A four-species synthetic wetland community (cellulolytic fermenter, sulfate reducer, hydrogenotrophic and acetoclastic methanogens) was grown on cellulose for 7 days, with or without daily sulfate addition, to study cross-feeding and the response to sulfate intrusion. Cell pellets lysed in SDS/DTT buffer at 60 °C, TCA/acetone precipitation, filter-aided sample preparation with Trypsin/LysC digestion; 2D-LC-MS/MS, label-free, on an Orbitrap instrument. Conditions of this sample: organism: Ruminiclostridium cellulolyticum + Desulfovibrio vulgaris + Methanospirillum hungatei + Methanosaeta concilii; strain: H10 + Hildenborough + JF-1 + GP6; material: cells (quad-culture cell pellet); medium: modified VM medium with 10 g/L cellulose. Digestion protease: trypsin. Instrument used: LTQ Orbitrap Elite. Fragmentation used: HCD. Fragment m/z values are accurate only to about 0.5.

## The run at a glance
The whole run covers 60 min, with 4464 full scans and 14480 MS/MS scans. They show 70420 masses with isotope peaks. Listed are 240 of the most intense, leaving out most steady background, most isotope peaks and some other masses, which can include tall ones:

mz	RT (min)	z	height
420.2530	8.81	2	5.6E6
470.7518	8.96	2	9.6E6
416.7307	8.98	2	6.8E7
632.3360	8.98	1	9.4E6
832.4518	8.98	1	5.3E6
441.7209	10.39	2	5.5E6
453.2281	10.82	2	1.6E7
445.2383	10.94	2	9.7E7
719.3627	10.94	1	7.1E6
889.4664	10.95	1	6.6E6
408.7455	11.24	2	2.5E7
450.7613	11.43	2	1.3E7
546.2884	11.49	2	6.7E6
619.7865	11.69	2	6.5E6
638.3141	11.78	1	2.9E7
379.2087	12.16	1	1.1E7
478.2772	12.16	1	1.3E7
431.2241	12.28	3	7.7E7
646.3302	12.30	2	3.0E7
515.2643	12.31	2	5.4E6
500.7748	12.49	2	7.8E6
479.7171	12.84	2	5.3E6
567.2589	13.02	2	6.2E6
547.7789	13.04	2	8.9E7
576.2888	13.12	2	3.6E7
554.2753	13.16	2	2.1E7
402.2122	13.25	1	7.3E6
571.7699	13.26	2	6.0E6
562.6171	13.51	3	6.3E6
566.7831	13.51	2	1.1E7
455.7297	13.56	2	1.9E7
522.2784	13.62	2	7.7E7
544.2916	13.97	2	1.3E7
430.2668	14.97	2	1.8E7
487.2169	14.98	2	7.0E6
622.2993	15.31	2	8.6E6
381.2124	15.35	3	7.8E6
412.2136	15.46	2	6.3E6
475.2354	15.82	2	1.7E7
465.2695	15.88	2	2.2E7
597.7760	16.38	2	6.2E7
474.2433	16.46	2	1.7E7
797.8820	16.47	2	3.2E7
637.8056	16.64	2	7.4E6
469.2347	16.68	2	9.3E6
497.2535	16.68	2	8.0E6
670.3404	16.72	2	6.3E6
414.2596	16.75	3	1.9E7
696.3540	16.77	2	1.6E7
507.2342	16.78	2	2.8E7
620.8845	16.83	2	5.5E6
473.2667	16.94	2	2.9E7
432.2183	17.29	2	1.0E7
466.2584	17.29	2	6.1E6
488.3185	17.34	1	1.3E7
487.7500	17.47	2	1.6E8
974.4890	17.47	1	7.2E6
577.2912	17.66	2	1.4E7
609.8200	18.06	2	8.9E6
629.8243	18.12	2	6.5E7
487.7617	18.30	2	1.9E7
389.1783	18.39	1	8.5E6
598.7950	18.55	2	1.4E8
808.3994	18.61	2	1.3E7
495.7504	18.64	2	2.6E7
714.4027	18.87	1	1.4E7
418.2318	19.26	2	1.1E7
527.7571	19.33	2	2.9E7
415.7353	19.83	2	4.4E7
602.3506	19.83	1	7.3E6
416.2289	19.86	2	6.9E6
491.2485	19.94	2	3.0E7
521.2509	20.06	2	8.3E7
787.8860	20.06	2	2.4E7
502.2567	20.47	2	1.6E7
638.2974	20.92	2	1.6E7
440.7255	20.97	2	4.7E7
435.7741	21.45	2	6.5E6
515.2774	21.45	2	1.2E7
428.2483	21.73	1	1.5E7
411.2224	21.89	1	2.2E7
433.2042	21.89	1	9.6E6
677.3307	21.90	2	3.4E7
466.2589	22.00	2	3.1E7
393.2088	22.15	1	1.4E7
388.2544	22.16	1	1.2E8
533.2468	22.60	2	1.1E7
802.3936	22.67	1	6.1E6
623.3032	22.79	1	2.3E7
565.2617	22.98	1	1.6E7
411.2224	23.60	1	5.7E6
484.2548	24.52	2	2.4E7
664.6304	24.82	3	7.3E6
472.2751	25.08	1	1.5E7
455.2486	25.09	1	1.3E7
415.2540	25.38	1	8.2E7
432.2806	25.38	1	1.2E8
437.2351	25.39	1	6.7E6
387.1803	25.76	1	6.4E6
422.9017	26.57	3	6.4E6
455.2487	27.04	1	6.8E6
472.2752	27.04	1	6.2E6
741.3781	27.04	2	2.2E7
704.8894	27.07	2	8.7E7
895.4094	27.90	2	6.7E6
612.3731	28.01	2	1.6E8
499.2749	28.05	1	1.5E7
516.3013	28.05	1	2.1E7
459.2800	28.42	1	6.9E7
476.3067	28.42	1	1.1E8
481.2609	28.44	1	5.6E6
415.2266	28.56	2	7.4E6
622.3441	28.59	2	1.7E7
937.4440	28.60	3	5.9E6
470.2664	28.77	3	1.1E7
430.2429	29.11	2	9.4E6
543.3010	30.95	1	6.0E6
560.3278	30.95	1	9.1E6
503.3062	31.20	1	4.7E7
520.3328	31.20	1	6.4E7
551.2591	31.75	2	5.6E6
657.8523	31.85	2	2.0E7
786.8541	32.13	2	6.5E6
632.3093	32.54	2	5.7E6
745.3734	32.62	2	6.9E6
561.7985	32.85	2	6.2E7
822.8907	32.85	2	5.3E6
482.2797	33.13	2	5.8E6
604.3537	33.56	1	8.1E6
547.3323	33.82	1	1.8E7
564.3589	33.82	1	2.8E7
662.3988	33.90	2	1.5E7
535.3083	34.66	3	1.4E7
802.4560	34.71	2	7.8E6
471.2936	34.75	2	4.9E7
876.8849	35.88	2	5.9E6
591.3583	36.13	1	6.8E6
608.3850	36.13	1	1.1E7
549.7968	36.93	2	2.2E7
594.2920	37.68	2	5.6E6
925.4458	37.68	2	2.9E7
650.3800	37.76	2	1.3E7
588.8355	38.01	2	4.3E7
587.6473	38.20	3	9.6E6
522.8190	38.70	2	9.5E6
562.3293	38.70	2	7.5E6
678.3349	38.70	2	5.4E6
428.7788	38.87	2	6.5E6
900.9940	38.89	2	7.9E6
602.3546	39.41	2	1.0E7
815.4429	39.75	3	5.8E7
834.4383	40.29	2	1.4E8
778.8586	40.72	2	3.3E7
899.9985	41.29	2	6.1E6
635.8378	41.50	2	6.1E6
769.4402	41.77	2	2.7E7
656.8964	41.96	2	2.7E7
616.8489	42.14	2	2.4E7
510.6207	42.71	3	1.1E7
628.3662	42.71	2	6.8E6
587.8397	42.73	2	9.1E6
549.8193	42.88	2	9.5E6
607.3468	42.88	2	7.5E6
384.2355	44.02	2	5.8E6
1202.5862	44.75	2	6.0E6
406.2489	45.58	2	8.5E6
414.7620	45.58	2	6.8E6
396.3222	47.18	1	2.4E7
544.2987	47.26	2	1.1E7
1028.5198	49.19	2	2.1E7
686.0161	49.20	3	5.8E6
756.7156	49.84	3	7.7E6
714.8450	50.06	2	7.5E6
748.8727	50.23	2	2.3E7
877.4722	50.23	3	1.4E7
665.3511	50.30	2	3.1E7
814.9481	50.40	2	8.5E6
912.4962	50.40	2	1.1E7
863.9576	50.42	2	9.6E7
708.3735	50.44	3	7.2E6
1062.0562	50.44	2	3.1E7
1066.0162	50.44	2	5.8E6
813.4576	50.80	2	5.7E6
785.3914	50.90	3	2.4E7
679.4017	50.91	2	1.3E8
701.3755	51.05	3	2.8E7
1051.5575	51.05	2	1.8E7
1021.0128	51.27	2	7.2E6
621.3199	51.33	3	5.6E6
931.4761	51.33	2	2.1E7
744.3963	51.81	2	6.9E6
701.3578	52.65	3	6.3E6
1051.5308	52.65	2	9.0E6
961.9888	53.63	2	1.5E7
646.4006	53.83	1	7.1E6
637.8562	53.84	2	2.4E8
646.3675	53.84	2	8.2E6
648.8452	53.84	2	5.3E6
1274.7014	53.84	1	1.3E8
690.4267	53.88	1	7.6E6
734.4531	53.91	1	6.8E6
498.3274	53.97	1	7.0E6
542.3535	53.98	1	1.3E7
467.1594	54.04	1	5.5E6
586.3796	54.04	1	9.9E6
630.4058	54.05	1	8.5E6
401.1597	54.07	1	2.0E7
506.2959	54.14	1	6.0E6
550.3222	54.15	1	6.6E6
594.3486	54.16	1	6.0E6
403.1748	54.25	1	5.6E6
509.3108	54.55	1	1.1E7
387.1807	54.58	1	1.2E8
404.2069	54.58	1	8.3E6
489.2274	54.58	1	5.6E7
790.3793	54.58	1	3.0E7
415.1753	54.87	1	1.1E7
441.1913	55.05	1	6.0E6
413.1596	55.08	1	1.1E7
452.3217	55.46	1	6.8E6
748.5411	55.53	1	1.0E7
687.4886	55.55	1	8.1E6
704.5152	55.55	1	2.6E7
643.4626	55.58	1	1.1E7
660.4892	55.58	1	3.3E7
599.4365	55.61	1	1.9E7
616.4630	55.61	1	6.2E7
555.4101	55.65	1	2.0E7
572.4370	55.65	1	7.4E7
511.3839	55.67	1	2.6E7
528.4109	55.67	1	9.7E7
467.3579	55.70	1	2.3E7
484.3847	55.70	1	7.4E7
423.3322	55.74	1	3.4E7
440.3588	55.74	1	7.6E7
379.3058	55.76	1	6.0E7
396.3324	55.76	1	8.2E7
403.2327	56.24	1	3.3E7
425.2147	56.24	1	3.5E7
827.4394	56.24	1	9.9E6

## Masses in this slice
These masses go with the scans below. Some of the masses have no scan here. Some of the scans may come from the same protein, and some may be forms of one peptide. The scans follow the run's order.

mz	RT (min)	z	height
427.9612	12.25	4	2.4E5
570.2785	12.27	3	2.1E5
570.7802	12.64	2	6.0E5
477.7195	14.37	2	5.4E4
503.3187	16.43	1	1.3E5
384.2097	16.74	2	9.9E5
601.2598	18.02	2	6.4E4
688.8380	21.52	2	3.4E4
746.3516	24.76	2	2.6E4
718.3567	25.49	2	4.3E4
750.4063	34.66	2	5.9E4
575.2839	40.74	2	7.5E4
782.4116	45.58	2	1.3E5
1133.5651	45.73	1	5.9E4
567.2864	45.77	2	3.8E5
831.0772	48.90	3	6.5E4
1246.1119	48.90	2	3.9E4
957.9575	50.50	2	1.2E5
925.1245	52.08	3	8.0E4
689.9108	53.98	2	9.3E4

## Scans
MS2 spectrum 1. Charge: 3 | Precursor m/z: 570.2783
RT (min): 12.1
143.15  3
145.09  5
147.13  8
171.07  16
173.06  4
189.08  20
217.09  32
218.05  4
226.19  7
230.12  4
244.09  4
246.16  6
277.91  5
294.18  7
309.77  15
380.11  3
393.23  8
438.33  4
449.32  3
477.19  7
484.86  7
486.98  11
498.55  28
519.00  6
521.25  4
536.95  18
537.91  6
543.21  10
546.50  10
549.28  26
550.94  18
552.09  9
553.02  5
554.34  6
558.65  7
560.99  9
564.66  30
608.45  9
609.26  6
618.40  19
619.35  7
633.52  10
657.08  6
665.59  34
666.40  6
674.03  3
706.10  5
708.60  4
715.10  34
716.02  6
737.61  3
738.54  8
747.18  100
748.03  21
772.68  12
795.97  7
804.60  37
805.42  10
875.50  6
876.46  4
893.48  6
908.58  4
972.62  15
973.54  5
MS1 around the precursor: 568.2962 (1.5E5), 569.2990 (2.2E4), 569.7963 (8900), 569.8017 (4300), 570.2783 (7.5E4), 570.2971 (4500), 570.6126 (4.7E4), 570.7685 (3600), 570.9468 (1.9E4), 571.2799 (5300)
Fragment ions: y12++ or y6 at 747.18; y13++ at 804.60; y11++ at 665.59; b2 at 217.09; prec-H2O+++ at 564.66; y12+++ at 498.55; a2 at 189.08; y5 at 618.40; y13+++ at 536.95; y9++ at 550.94; y8 at 972.62; y5++ at 309.77; y8++ at 486.98; b9++ at 546.50; y10++ at 608.45; y3 at 393.23; y1 at 147.13; b4-NH3 at 477.19; y2 at 294.18; y5 isotope at 619.35; y7 at 875.50; y8 isotope at 973.54; b12++ at 708.60; y4 at 521.25; y7 isotope at 876.46; b3 at 380.11
Best candidate: TDYNDKPKEPQVM[+15.9949]K (secure)

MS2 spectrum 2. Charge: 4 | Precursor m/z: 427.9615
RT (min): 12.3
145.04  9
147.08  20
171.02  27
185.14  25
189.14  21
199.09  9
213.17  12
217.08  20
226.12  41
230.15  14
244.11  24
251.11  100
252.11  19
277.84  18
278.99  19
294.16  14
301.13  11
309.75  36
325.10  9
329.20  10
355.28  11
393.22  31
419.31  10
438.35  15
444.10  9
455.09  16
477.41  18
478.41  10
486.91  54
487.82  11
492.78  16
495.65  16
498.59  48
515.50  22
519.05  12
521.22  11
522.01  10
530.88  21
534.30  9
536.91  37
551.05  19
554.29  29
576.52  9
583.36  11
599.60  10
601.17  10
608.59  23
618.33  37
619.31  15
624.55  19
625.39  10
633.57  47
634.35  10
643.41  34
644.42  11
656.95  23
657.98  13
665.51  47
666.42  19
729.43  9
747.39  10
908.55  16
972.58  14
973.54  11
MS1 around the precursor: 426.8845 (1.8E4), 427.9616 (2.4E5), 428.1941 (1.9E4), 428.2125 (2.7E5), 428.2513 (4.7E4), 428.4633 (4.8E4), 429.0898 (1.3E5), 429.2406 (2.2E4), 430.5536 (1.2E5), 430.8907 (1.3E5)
Same neutral mass as scan 1, in a different charge state and at about the same time. The peaks in common include that scan's y5++, y8, y8++, y9++, y10++, y11++, y12+++ and y13+++.
Fragment ions: y8++ at 486.91; y12+++ at 498.59; y11++ at 665.51; y5 at 618.33; y13+++ at 536.91; y5++ at 309.75; y3 at 393.22; y10++ at 608.59; a2 at 189.14; y1 at 147.08; b2 at 217.08; y9++ at 551.05; y7++ at 438.35; y5 isotope at 619.31; y2 at 294.16; y8 at 972.58; y8 isotope at 973.54; y4 at 521.22; y6 at 747.39; b2-H2O at 199.09; y11+++ at 444.10; y8+++ at 325.10
Best candidate: TDYNDKPKEPQVM[+15.9949]K (secure)

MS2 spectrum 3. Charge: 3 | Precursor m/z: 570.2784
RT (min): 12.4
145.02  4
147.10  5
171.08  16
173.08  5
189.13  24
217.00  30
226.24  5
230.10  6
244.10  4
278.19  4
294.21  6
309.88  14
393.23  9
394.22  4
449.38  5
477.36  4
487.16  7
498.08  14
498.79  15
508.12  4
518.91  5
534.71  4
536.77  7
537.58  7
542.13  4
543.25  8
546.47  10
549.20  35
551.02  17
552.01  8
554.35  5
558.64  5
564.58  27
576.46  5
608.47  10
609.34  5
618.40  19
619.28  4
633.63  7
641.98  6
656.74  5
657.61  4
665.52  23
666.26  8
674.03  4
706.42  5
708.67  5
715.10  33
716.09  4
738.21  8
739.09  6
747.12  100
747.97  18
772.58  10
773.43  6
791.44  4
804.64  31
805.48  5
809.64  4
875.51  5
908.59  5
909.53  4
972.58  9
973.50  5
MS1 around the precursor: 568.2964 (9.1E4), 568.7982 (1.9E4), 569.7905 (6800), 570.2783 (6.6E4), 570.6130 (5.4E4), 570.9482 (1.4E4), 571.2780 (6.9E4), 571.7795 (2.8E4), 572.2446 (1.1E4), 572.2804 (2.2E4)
The same precursor as scan 1 and at about the same time. Recurring here: scan 1's y5, y5++, y7, y8, y9++, y10++, y11++ and y13++.
Fragment ions: y12++ at 747.12; y13++ at 804.64; b2 at 217.00; prec-H2O+++ at 564.58; a2 at 189.13; y11++ at 665.52; y5 at 618.40; y9++ at 551.02; y5++ at 309.88; b9++ at 546.47; y10++ at 608.47; y3 at 393.23; y8 at 972.58; y2 at 294.21; y8 isotope at 973.50; y7 at 875.51; y1 at 147.10; y5 isotope at 619.28
Best candidate: TDYNDKPKEPQVM[+15.9949]K (secure)

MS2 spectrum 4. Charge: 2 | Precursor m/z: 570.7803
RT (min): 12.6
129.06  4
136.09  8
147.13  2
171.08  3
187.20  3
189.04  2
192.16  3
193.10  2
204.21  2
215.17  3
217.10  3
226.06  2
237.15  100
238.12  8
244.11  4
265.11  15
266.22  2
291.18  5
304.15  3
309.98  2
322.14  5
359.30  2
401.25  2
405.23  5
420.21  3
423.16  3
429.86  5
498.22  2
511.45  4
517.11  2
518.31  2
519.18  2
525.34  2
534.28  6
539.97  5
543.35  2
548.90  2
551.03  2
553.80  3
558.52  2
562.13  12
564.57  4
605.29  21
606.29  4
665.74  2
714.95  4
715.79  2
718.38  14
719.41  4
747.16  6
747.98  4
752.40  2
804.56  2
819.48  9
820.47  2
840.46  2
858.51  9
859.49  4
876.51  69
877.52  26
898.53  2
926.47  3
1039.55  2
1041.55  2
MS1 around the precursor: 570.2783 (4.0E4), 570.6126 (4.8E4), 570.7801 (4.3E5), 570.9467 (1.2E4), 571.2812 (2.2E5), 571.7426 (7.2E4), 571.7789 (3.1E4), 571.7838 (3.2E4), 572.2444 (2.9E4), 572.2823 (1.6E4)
Fragment ions: a2 at 237.15; y9 at 876.51; y9 isotope at 877.52; y6 at 605.29; b2 at 265.11; y7 at 718.38; y8 at 819.48; y9-H2O at 858.51; Imm-Y at 136.09; y5 at 534.28; b3 at 322.14; y3 at 291.18; b4-H2O at 405.23; y7 isotope at 719.41; y6 isotope at 606.29; y1-H2O at 129.06; y4 at 420.21; y2-NH3 at 187.20; b3-H2O at 304.15; b4 at 423.16; y2 at 204.21; b5-H2O at 518.31; y1 at 147.13; y8 isotope at 820.47
Best candidate: TYGTIANESGK (secure)

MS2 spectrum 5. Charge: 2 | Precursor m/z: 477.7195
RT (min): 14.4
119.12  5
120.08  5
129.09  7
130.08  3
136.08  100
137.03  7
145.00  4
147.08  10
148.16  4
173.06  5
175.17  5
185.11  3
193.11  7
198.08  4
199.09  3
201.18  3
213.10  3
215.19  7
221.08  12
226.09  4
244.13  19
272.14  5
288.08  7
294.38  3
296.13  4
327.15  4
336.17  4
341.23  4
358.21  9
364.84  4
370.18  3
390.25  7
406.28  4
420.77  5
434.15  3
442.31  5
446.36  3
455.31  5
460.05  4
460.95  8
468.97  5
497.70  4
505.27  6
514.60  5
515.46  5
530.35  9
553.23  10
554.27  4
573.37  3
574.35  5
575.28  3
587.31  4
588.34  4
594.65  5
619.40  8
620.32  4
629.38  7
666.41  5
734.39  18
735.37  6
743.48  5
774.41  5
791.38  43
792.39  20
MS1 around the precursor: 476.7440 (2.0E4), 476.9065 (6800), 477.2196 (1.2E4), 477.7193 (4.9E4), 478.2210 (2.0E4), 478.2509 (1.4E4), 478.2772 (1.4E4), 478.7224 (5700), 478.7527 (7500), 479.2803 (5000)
Fragment ions: y7 at 791.38; y7 isotope at 792.39; y2 at 244.13; y6 at 734.39; b2 at 221.08; y1 at 147.08; y3 at 358.21; y5 at 619.40; y1-H2O at 129.09; a2 at 193.11; y6 isotope at 735.37; y4 at 505.27; b3 at 336.17; y5 isotope at 620.32
Best candidate: YGDNFNPK (secure)

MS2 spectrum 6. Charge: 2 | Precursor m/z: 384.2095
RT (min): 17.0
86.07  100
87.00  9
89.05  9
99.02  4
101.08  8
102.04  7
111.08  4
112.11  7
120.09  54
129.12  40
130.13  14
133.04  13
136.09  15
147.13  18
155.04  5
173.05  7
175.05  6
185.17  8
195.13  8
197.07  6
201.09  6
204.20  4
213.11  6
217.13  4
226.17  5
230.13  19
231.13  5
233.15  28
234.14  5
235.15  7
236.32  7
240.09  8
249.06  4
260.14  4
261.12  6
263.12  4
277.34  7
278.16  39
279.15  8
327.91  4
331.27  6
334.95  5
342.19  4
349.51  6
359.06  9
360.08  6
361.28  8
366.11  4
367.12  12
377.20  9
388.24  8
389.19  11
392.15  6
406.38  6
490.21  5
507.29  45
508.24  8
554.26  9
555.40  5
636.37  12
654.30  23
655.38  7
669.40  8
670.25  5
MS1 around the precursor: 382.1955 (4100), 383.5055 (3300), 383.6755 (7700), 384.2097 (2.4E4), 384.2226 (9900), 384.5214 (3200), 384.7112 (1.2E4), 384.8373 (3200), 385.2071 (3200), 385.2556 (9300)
Fragment ions: Imm-L/I at 86.07; y1-H2O at 129.12; y2 or b3 at 278.16; y1 at 147.13; Imm-Y at 136.09; y5-NH3 at 636.37; y3 at 377.20
Best candidate: GGYIVMK (probable)

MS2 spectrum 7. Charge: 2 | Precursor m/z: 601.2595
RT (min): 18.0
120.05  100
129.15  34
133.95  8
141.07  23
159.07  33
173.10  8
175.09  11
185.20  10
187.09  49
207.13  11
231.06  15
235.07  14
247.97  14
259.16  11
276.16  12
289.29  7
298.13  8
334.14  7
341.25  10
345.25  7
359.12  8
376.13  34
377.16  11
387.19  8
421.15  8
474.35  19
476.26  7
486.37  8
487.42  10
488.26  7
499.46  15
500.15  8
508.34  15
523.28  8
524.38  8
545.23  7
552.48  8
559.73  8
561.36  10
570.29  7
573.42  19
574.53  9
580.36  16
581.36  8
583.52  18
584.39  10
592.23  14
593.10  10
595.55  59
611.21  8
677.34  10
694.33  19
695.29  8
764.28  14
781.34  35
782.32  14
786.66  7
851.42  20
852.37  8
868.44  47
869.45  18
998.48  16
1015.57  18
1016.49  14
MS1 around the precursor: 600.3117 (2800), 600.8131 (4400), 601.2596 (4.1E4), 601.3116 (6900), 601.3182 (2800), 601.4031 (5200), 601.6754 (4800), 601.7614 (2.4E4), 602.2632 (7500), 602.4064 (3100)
Fragment ions: Imm-F at 120.05; b2 at 187.09; y8 at 868.44; y7 at 781.34; y3 at 376.13; a2 at 159.07; y8-NH3 at 851.42; y6 at 694.33; y9 at 1015.57; y8 isotope at 869.45; y9-NH3 at 998.48; y5 at 580.36; b5 or y9++ at 508.34; y2-NH3 at 231.06; prec-H2O++ at 592.23; y7 isotope at 782.32; y9 isotope at 1016.49; y3 isotope at 377.16; y6-NH3 at 677.34; y8-NH3 isotope at 852.37; y4 at 523.28; b4 at 421.15; y1 at 133.95; y6 isotope at 695.29; y5 isotope at 581.36; b3 at 334.14
Best candidate: GEFSSNGFKND (secure)

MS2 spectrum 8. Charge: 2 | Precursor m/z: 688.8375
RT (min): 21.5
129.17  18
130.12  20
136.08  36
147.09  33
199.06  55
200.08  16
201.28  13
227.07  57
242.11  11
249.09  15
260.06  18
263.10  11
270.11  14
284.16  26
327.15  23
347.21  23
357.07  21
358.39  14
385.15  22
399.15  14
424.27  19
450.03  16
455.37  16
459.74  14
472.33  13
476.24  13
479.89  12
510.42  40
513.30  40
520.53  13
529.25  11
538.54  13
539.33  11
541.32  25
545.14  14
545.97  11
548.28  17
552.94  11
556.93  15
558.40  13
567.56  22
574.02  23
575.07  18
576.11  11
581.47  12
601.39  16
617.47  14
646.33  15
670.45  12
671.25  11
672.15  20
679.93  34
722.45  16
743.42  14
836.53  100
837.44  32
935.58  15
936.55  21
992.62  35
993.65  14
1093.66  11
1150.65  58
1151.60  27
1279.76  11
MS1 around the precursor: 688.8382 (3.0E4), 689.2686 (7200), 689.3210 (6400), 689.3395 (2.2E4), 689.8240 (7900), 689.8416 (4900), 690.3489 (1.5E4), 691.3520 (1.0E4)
Fragment ions: y8 at 836.53; y12 at 1150.65; b2 at 227.07; a2 at 199.06; y4 at 510.42; a6 at 513.30; Imm-Y at 136.08; y10 at 992.62; prec-H2O++ at 679.93; y1 at 147.09; y8 isotope at 837.44; y12 isotope at 1151.60; b3 at 284.16; b6 at 541.32; y3 at 347.21; b4 at 385.15; a4 at 357.07; y1-NH3 at 130.12; b5-H2O at 424.27; y2 at 260.06; y1-H2O at 129.17; y6 at 722.45; y9 at 935.58; y10 isotope at 993.65; y13 at 1279.76; y11 at 1093.66
Best candidate: PEGTGVGGPDYSIK (secure)

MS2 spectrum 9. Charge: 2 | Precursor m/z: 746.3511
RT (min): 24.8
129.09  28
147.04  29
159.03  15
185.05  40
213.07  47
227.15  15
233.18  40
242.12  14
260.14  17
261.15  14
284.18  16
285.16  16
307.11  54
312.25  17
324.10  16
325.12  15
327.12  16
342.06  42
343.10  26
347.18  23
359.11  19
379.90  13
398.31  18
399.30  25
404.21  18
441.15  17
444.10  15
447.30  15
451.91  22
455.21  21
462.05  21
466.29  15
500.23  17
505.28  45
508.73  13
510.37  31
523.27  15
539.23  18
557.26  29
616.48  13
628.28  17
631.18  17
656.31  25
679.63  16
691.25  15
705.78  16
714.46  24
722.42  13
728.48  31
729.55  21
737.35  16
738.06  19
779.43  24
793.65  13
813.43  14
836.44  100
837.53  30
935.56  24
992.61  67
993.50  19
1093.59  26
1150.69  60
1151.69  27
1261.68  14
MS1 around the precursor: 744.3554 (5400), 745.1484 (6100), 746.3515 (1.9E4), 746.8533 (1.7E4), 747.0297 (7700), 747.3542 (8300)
Compared with scan 8, this peptide measures about 115.03 Da heavier. Recurring here: that scan's y3, y4, y6, y8, y9, y10, y11 and y12. Moved by the same mass: scan 8's b2 to 342.06 (b3 here), b3 to 399.30 (b4 here), b4 to 500.23 (b5 here), b6 to 656.31 (b7 here).
Fragment ions: y8 at 836.44; y10 at 992.61; y12 at 1150.69; b2 at 213.07; b3 at 342.06; a2 at 185.05; y4 at 510.37; y8 isotope at 837.53; b6 at 557.26; y1 at 147.04; y1-H2O at 129.09; y12 isotope at 1151.69; y11 at 1093.59; b4 at 399.30; b7 at 656.31; y9 at 935.56; y7 at 779.43; y3 at 347.18; y10 isotope at 993.50; b6-H2O at 539.23; a7 at 628.28; b5 at 500.23; y2 at 260.14; prec-H2O++ at 737.35; b3-H2O at 324.10; y2-H2O at 242.12; y13-H2O at 1261.68; y6 at 722.42
Best candidate: DPEGTGVGGPDYSIK (secure)

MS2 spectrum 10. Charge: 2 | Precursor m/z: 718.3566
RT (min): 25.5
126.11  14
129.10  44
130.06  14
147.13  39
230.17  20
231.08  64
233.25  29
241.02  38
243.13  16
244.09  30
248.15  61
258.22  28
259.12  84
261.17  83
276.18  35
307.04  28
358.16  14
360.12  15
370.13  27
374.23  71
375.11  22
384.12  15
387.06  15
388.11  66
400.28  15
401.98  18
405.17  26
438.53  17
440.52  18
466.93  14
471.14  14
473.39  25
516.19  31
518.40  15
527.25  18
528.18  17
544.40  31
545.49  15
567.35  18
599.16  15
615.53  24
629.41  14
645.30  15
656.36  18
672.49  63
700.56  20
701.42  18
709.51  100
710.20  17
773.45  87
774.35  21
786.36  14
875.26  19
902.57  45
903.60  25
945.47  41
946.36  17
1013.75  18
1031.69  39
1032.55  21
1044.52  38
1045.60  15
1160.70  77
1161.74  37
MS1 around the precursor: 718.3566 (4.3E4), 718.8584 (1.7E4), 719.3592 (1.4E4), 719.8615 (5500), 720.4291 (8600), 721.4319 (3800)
Fragment ions: prec-H2O++ at 709.51; y8 at 773.45; b2-NH3 at 259.12; y2 at 261.17; y11 at 1160.70; y3 at 374.23; b3-NH3 at 388.11; y7 at 672.49; a2 at 248.15; y9 at 902.57; y1-H2O at 129.10; b9-H2O at 945.47; y1 at 147.13; y10 at 1031.69; b10-H2O at 1044.52; y11 isotope at 1161.74; b2 at 276.18; y5 at 544.40; b4-H2O or y10++ at 516.19; b2-H2O at 258.22; b3 at 405.17; y9 isotope at 903.60; y4 at 473.39; y6 at 615.53; y3 isotope at 375.11; y8 isotope at 774.35; y10 isotope at 1032.55; b9-H2O isotope at 946.36; y2-H2O at 243.13; b10-H2O isotope at 1045.60; y5 isotope at 545.49; b5-H2O at 645.30
Best candidate: QFEEETGAAVLNK (secure)

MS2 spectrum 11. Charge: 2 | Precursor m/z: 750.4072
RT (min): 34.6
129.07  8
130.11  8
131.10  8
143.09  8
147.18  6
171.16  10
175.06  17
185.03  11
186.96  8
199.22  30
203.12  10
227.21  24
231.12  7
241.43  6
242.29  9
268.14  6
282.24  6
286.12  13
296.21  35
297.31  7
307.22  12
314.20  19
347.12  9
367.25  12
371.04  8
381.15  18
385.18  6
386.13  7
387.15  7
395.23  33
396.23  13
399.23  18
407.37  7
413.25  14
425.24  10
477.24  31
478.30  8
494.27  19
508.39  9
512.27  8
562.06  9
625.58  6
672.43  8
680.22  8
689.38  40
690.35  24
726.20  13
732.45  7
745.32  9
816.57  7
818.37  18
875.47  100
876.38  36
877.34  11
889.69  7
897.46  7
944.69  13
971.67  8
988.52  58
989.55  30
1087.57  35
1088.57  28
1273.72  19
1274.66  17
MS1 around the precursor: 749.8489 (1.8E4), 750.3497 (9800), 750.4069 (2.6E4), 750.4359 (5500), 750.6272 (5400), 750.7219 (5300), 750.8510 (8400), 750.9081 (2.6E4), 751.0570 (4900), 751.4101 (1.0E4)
Fragment ions: y8 at 875.47; y9 at 988.52; y6 at 689.38; y8 isotope at 876.38; b3-H2O at 296.21; y10 at 1087.57; b4-H2O at 395.23; y4 at 477.24; y9 isotope at 989.55; a2 at 199.22; y10 isotope at 1088.57; b2 at 227.21; b3 at 314.20; y12 at 1273.72; b5-H2O at 494.27; y7 at 818.37; y1 at 175.06; y12 isotope at 1274.66; b4 at 413.25; a3 at 286.12; b4-H2O isotope at 396.23; y4 isotope at 478.30; y6-NH3 at 672.43; b5 at 512.27; a4 at 385.18; b6 at 625.58
Best candidate: LISVVLGEPDSNTR (secure)

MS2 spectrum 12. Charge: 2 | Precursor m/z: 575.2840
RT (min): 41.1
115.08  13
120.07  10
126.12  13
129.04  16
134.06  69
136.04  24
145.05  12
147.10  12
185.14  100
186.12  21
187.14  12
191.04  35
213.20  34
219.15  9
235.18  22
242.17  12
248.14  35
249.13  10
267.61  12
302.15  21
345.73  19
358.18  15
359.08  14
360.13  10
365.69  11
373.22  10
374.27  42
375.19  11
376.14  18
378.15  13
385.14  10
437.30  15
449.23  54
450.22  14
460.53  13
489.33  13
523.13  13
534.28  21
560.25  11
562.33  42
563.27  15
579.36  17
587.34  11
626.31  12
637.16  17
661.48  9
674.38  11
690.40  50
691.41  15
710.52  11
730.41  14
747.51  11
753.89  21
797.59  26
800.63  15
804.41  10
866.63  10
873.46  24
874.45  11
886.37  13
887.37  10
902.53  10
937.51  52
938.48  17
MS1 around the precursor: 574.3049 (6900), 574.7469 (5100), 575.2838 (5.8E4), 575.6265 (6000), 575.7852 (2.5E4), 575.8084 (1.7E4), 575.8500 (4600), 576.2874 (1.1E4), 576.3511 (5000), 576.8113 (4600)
Fragment ions: a2 at 185.14; y1 at 134.06; y9 at 937.51; y3 at 248.14; y2 at 191.04; b2 at 213.20; y4 at 376.14; y9 isotope at 938.48; y4-H2O at 358.18; y5 at 489.33; Imm-F at 120.07; b8 at 902.53; b6 at 661.48
Best candidate: VIPGFM[+15.9949]IQGGD (probable); else VIP[+15.9949]GFMIQGGD (outside chance)

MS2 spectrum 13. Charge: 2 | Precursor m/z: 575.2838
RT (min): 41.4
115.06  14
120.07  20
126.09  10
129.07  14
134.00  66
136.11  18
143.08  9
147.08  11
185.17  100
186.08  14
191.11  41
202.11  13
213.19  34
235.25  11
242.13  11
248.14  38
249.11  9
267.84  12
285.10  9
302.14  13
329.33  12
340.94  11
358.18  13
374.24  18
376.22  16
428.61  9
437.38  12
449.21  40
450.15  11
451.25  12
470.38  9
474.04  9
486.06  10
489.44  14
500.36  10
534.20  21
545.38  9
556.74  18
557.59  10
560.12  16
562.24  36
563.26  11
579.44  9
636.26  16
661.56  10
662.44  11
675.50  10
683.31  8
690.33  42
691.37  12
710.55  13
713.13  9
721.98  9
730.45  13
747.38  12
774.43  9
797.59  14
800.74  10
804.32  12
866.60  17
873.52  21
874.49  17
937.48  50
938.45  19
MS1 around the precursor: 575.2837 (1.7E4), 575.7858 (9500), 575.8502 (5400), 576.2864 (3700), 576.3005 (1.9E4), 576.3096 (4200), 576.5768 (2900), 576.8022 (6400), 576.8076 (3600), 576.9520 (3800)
Same precursor as scan 12 and at about the same time. The peaks in common include scan 12's b2, y1, y2, y3, y4 and y9.
Fragment ions: a2 at 185.17; y1 at 134.00; y9 at 937.48; y2 at 191.11; y3 at 248.14; b2 at 213.19; Imm-F at 120.07; y9 isotope at 938.45; y4 at 376.22; y6 at 636.26; y4-H2O at 358.18; b7 at 774.43
Best candidate: VIPGFM[+15.9949]IQGGD (secure)

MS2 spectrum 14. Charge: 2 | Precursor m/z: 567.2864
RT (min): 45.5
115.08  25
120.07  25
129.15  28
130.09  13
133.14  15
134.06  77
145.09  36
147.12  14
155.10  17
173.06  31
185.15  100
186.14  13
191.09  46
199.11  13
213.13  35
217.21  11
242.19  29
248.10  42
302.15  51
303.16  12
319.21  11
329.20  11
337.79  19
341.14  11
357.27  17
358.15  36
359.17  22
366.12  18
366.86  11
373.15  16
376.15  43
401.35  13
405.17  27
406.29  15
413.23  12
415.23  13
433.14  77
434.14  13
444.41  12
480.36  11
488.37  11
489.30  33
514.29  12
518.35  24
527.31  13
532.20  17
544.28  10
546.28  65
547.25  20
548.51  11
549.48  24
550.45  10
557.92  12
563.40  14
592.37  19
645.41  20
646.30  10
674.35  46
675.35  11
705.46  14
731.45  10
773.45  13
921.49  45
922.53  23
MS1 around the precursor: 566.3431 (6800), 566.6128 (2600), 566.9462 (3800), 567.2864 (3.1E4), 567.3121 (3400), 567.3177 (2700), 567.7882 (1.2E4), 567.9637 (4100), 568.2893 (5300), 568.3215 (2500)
Relative to scan 13, the neutral mass is about 15.99 Da lighter. Shared peaks include that scan's b2, y1, y2, y3 and y4. Moved by the same mass: scan 13's y9 to 921.49.
Fragment ions: a2 at 185.15; y1 at 134.06; y2 at 191.09; y9 at 921.49; y4 at 376.15; y3 at 248.10; y4-H2O at 358.15; b2 at 213.13; y5 at 489.30; y2-H2O at 173.06; Imm-F at 120.07; y9 isotope at 922.53; b6 at 645.41; b5 at 514.29; b6 isotope at 646.30
Best candidate: VIPGFMIQGGD (secure)

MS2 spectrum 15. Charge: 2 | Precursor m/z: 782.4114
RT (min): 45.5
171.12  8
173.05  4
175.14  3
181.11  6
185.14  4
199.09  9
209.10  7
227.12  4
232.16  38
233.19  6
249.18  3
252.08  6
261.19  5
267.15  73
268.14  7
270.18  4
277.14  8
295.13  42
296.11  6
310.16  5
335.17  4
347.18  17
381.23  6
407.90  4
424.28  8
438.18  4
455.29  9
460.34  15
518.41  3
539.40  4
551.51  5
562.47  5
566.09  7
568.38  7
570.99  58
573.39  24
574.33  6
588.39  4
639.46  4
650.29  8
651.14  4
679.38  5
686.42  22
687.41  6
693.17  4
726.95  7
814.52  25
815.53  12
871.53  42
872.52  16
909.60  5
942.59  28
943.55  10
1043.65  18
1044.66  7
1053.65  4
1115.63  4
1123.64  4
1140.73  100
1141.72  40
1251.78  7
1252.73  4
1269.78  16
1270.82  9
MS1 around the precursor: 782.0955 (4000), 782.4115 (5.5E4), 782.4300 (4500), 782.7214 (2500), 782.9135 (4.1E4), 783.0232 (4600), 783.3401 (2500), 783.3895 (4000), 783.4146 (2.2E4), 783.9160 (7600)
Fragment ions: y11 at 1140.73; a2 at 267.15; y11++ at 570.99; y8 at 871.53; b2 at 295.13; y11 isotope at 1141.72; y2 at 232.16; y9 at 942.59; y7 at 814.52; y5 at 573.39; y6 at 686.42; y10 at 1043.65; y3 at 347.18; y8 isotope at 872.52; y12 at 1269.78; y4 at 460.34; y7 isotope at 815.53; y9 isotope at 943.55; y12 isotope at 1270.82; b2-H2O at 277.14; b3 at 424.28; y12-H2O at 1251.78; y10 isotope at 1044.66; y5 isotope at 574.33; y6 isotope at 687.41; y11-NH3 at 1123.64; y7++ at 407.90; y1 at 175.14
Best candidate: FFEPTAGQILIDGR (secure)

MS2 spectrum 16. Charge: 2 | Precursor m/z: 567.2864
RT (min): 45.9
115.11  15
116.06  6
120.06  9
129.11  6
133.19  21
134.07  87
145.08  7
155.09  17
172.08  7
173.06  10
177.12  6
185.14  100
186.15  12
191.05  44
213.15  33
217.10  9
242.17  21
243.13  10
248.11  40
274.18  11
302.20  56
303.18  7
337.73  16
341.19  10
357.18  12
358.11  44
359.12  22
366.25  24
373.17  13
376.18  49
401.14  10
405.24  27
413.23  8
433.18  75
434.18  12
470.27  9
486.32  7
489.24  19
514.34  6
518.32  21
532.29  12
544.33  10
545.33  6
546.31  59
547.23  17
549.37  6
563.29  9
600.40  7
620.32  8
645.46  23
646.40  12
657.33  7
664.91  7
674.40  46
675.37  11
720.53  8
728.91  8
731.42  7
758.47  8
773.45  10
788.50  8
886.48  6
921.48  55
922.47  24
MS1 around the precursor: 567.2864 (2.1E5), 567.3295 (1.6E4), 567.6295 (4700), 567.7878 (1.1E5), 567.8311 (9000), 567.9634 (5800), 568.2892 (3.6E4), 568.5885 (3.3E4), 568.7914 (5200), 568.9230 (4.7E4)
The same precursor as scan 14 and at about the same time. Shared peaks include that scan's b5, b6, y1, y2, y3, y4, y5 and y9.
Fragment ions: a2 at 185.14; y1 at 134.07; y9 at 921.48; y4 at 376.18; y4-H2O at 358.11; y2 at 191.05; y3 at 248.11; b2 at 213.15; y9 isotope at 922.47; b6 at 645.46; y5 at 489.24; b6 isotope at 646.40; y2-H2O at 173.06; Imm-F at 120.06; y6 at 620.32; b7 at 758.47; a5 at 486.32; b5 at 514.34; b8 at 886.48
Best candidate: VIPGFMIQGGD (secure)

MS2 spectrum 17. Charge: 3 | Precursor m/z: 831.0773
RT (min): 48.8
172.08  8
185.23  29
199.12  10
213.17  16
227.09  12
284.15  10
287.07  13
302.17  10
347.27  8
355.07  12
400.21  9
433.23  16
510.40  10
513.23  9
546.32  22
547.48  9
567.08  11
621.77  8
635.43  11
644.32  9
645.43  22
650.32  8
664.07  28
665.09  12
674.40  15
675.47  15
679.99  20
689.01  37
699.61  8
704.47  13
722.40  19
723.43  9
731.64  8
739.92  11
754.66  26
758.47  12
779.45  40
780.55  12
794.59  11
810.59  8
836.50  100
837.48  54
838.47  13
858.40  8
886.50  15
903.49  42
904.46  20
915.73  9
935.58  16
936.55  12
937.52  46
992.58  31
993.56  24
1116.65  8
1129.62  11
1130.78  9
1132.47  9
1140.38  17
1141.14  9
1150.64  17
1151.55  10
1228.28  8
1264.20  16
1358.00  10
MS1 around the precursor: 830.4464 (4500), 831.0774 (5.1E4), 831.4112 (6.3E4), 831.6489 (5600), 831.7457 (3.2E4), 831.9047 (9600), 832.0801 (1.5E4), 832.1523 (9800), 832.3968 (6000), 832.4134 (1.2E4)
Relative to scan 9, this peptide measures about 999.52 Da heavier. Shared peaks include that scan's y3, y4, y6, y7, y8, y9, y10 and y12.
Fragment ions: y8 at 836.50; y8 isotope at 837.48; y7 at 779.45; y14++ at 689.01; y10 at 992.58; a2 at 185.23; y10 isotope at 993.56; b6 at 645.43; y6 at 722.40; y23++ at 1140.38; y12 at 1150.64; y9 at 935.58; b2 at 213.17; b8 at 886.50; y9 isotope at 936.55; y7 isotope at 780.55; b7 at 758.47; y17-H2O++ at 794.59; y12 isotope at 1151.55; y4 at 510.40; y6 isotope at 723.43; y3 at 347.27; b23++ at 1116.65
Best candidate: VIPGFMIQGGDPEGTGVGGPDYSIK (secure)

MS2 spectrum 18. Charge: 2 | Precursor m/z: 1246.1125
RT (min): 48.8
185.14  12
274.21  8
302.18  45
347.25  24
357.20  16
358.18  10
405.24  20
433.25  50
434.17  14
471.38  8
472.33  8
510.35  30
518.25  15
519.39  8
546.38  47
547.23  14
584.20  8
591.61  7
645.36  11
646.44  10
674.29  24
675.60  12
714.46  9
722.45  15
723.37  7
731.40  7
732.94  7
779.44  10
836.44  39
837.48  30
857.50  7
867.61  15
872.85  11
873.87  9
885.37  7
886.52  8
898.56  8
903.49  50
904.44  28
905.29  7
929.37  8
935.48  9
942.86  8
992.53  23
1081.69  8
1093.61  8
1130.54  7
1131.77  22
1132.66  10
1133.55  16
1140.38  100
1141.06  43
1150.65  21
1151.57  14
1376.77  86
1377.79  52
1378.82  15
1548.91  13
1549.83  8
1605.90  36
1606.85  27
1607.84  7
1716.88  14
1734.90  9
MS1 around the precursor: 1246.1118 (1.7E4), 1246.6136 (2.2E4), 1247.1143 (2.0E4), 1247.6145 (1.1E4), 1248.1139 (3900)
Same neutral mass as scan 17, in a different charge state and at about the same time. Shared peaks include scan 17's y4, y6, y7, y8, y9, y10, y12 and y23++.
Fragment ions: y23++ at 1140.38; y14 at 1376.77; y14 isotope at 1377.79; y8 at 836.44; y17 at 1605.90; y4 at 510.35; y17 isotope at 1606.85; y3 at 347.25; y10 at 992.53; y12 at 1150.65; y12-NH3 at 1133.55; y6 at 722.45; y18++ at 867.61; y12 isotope at 1151.57; y18-NH3 at 1716.88; y16 at 1548.91; a2 at 185.14; b6 at 645.36; y7 at 779.44; y9 at 935.48; y16 isotope at 1549.83; y11 at 1093.61; b8 at 886.52; y6 isotope at 723.37
Best candidate: VIPGFMIQGGDPEGTGVGGPDYSIK (secure)

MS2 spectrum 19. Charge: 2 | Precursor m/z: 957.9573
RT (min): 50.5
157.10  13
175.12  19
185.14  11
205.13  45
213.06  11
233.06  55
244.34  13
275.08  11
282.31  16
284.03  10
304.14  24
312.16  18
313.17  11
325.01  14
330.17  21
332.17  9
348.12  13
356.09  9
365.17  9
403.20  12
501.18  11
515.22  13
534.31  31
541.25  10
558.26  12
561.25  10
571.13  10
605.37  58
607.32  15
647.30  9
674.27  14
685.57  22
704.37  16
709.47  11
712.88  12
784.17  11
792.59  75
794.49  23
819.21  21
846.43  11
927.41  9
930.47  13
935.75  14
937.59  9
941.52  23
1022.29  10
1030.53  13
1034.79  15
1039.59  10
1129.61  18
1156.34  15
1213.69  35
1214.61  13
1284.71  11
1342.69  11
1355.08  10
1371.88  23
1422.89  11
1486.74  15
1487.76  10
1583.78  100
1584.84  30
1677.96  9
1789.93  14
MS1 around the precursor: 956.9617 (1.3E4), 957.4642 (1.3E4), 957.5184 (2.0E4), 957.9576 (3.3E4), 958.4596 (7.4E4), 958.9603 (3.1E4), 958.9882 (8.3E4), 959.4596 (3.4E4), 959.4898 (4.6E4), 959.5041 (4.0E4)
Fragment ions: y14 at 1583.78; y14++ at 792.59; b2 at 233.06; a2 at 205.13; y10 at 1213.69; y4 at 534.31; y14 isotope at 1584.84; y2 or a3 at 304.14; y6 at 794.49; y7 at 941.52; y1 at 175.12; y10++ at 607.32; y13 at 1486.74; a7 at 674.27; y1-H2O at 157.10; y10 isotope at 1214.61; y3 at 403.20; b9 at 846.43; y11 at 1284.71; y13 isotope at 1487.76; b3 at 332.17; y5 at 647.30
Best candidate: TMVPDSAGSQFFIMVER (secure)

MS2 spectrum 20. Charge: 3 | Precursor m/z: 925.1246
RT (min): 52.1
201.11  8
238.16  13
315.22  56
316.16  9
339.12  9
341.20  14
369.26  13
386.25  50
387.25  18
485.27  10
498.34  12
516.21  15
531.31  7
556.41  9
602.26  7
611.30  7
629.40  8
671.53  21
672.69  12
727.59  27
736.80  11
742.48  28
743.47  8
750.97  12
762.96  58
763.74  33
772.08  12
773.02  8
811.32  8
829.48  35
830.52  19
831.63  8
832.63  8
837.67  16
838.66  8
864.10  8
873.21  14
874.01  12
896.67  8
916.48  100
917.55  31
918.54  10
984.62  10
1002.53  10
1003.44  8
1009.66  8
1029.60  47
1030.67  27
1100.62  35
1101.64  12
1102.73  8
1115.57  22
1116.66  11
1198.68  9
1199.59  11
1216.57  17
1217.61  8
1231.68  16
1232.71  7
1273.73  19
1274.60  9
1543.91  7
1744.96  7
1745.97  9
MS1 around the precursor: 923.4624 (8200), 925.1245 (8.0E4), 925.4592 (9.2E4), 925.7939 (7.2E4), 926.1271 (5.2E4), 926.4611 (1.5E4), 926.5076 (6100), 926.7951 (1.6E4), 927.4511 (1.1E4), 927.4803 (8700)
Fragment ions: nothing assigned
Best candidate: no confident match

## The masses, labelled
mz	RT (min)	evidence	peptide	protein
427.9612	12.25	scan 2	TDYNDKPKEPQVM[+15.9949]K	Peptidyl-prolyl cis-trans isomerase (B8I1F8)
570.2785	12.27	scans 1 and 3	TDYNDKPKEPQVM[+15.9949]K	Peptidyl-prolyl cis-trans isomerase (B8I1F8)
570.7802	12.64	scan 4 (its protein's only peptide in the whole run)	TYGTIANESGK	DUF2680 domain-containing protein (B8I2L5) (rests on one peptide)
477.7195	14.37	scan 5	YGDNFNPK	ABC transporter related (B8I2X8)
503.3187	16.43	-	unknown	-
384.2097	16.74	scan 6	GGYIVMK	ABC transporter related (B8I2X8)
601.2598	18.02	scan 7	GEFSSNGFKND	Peptidyl-prolyl cis-trans isomerase (B8I1F8)
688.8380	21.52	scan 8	PEGTGVGGPDYSIK	Peptidyl-prolyl cis-trans isomerase (B8I1F8)
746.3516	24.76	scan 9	DPEGTGVGGPDYSIK	Peptidyl-prolyl cis-trans isomerase (B8I1F8)
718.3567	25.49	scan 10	QFEEETGAAVLNK	ABC transporter related (B8I2X8)
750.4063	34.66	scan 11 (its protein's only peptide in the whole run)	LISVVLGEPDSNTR	serine-type D-Ala-D-Ala carboxypeptidase (B8I2V7) (rests on one peptide)
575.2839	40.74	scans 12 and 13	VIPGFM[+15.9949]IQGGD	Peptidyl-prolyl cis-trans isomerase (B8I1F8)
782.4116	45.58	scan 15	FFEPTAGQILIDGR	ABC transporter related (B8I2X8)
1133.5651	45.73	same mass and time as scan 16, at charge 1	VIPGFMIQGGD	Peptidyl-prolyl cis-trans isomerase (B8I1F8)
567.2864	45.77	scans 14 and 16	VIPGFMIQGGD	Peptidyl-prolyl cis-trans isomerase (B8I1F8)
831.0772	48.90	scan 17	VIPGFMIQGGDPEGTGVGGPDYSIK	Peptidyl-prolyl cis-trans isomerase (B8I1F8)
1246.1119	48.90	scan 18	VIPGFMIQGGDPEGTGVGGPDYSIK	Peptidyl-prolyl cis-trans isomerase (B8I1F8)
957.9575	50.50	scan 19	TMVPDSAGSQFFIMVER	Peptidyl-prolyl cis-trans isomerase (B8I1F8)
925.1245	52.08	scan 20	unknown	-
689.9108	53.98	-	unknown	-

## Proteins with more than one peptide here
- Scans 1, 2, 3, 7, 8, 9, 12, 13, 14, 16, 17, 18 and 19: 7 peptides of Peptidyl-prolyl cis-trans isomerase (Ccel_1402, B8I1F8). These scans cover residues 50-85, 98-114 and 143-156 of its 173 residues.
- Scans 5, 6, 10 and 15: 4 peptides of ABC transporter related (Ccel_1770, B8I2X8). These scans cover residues 275-281, 343-350, 411-424 and 597-609 of its 610 residues.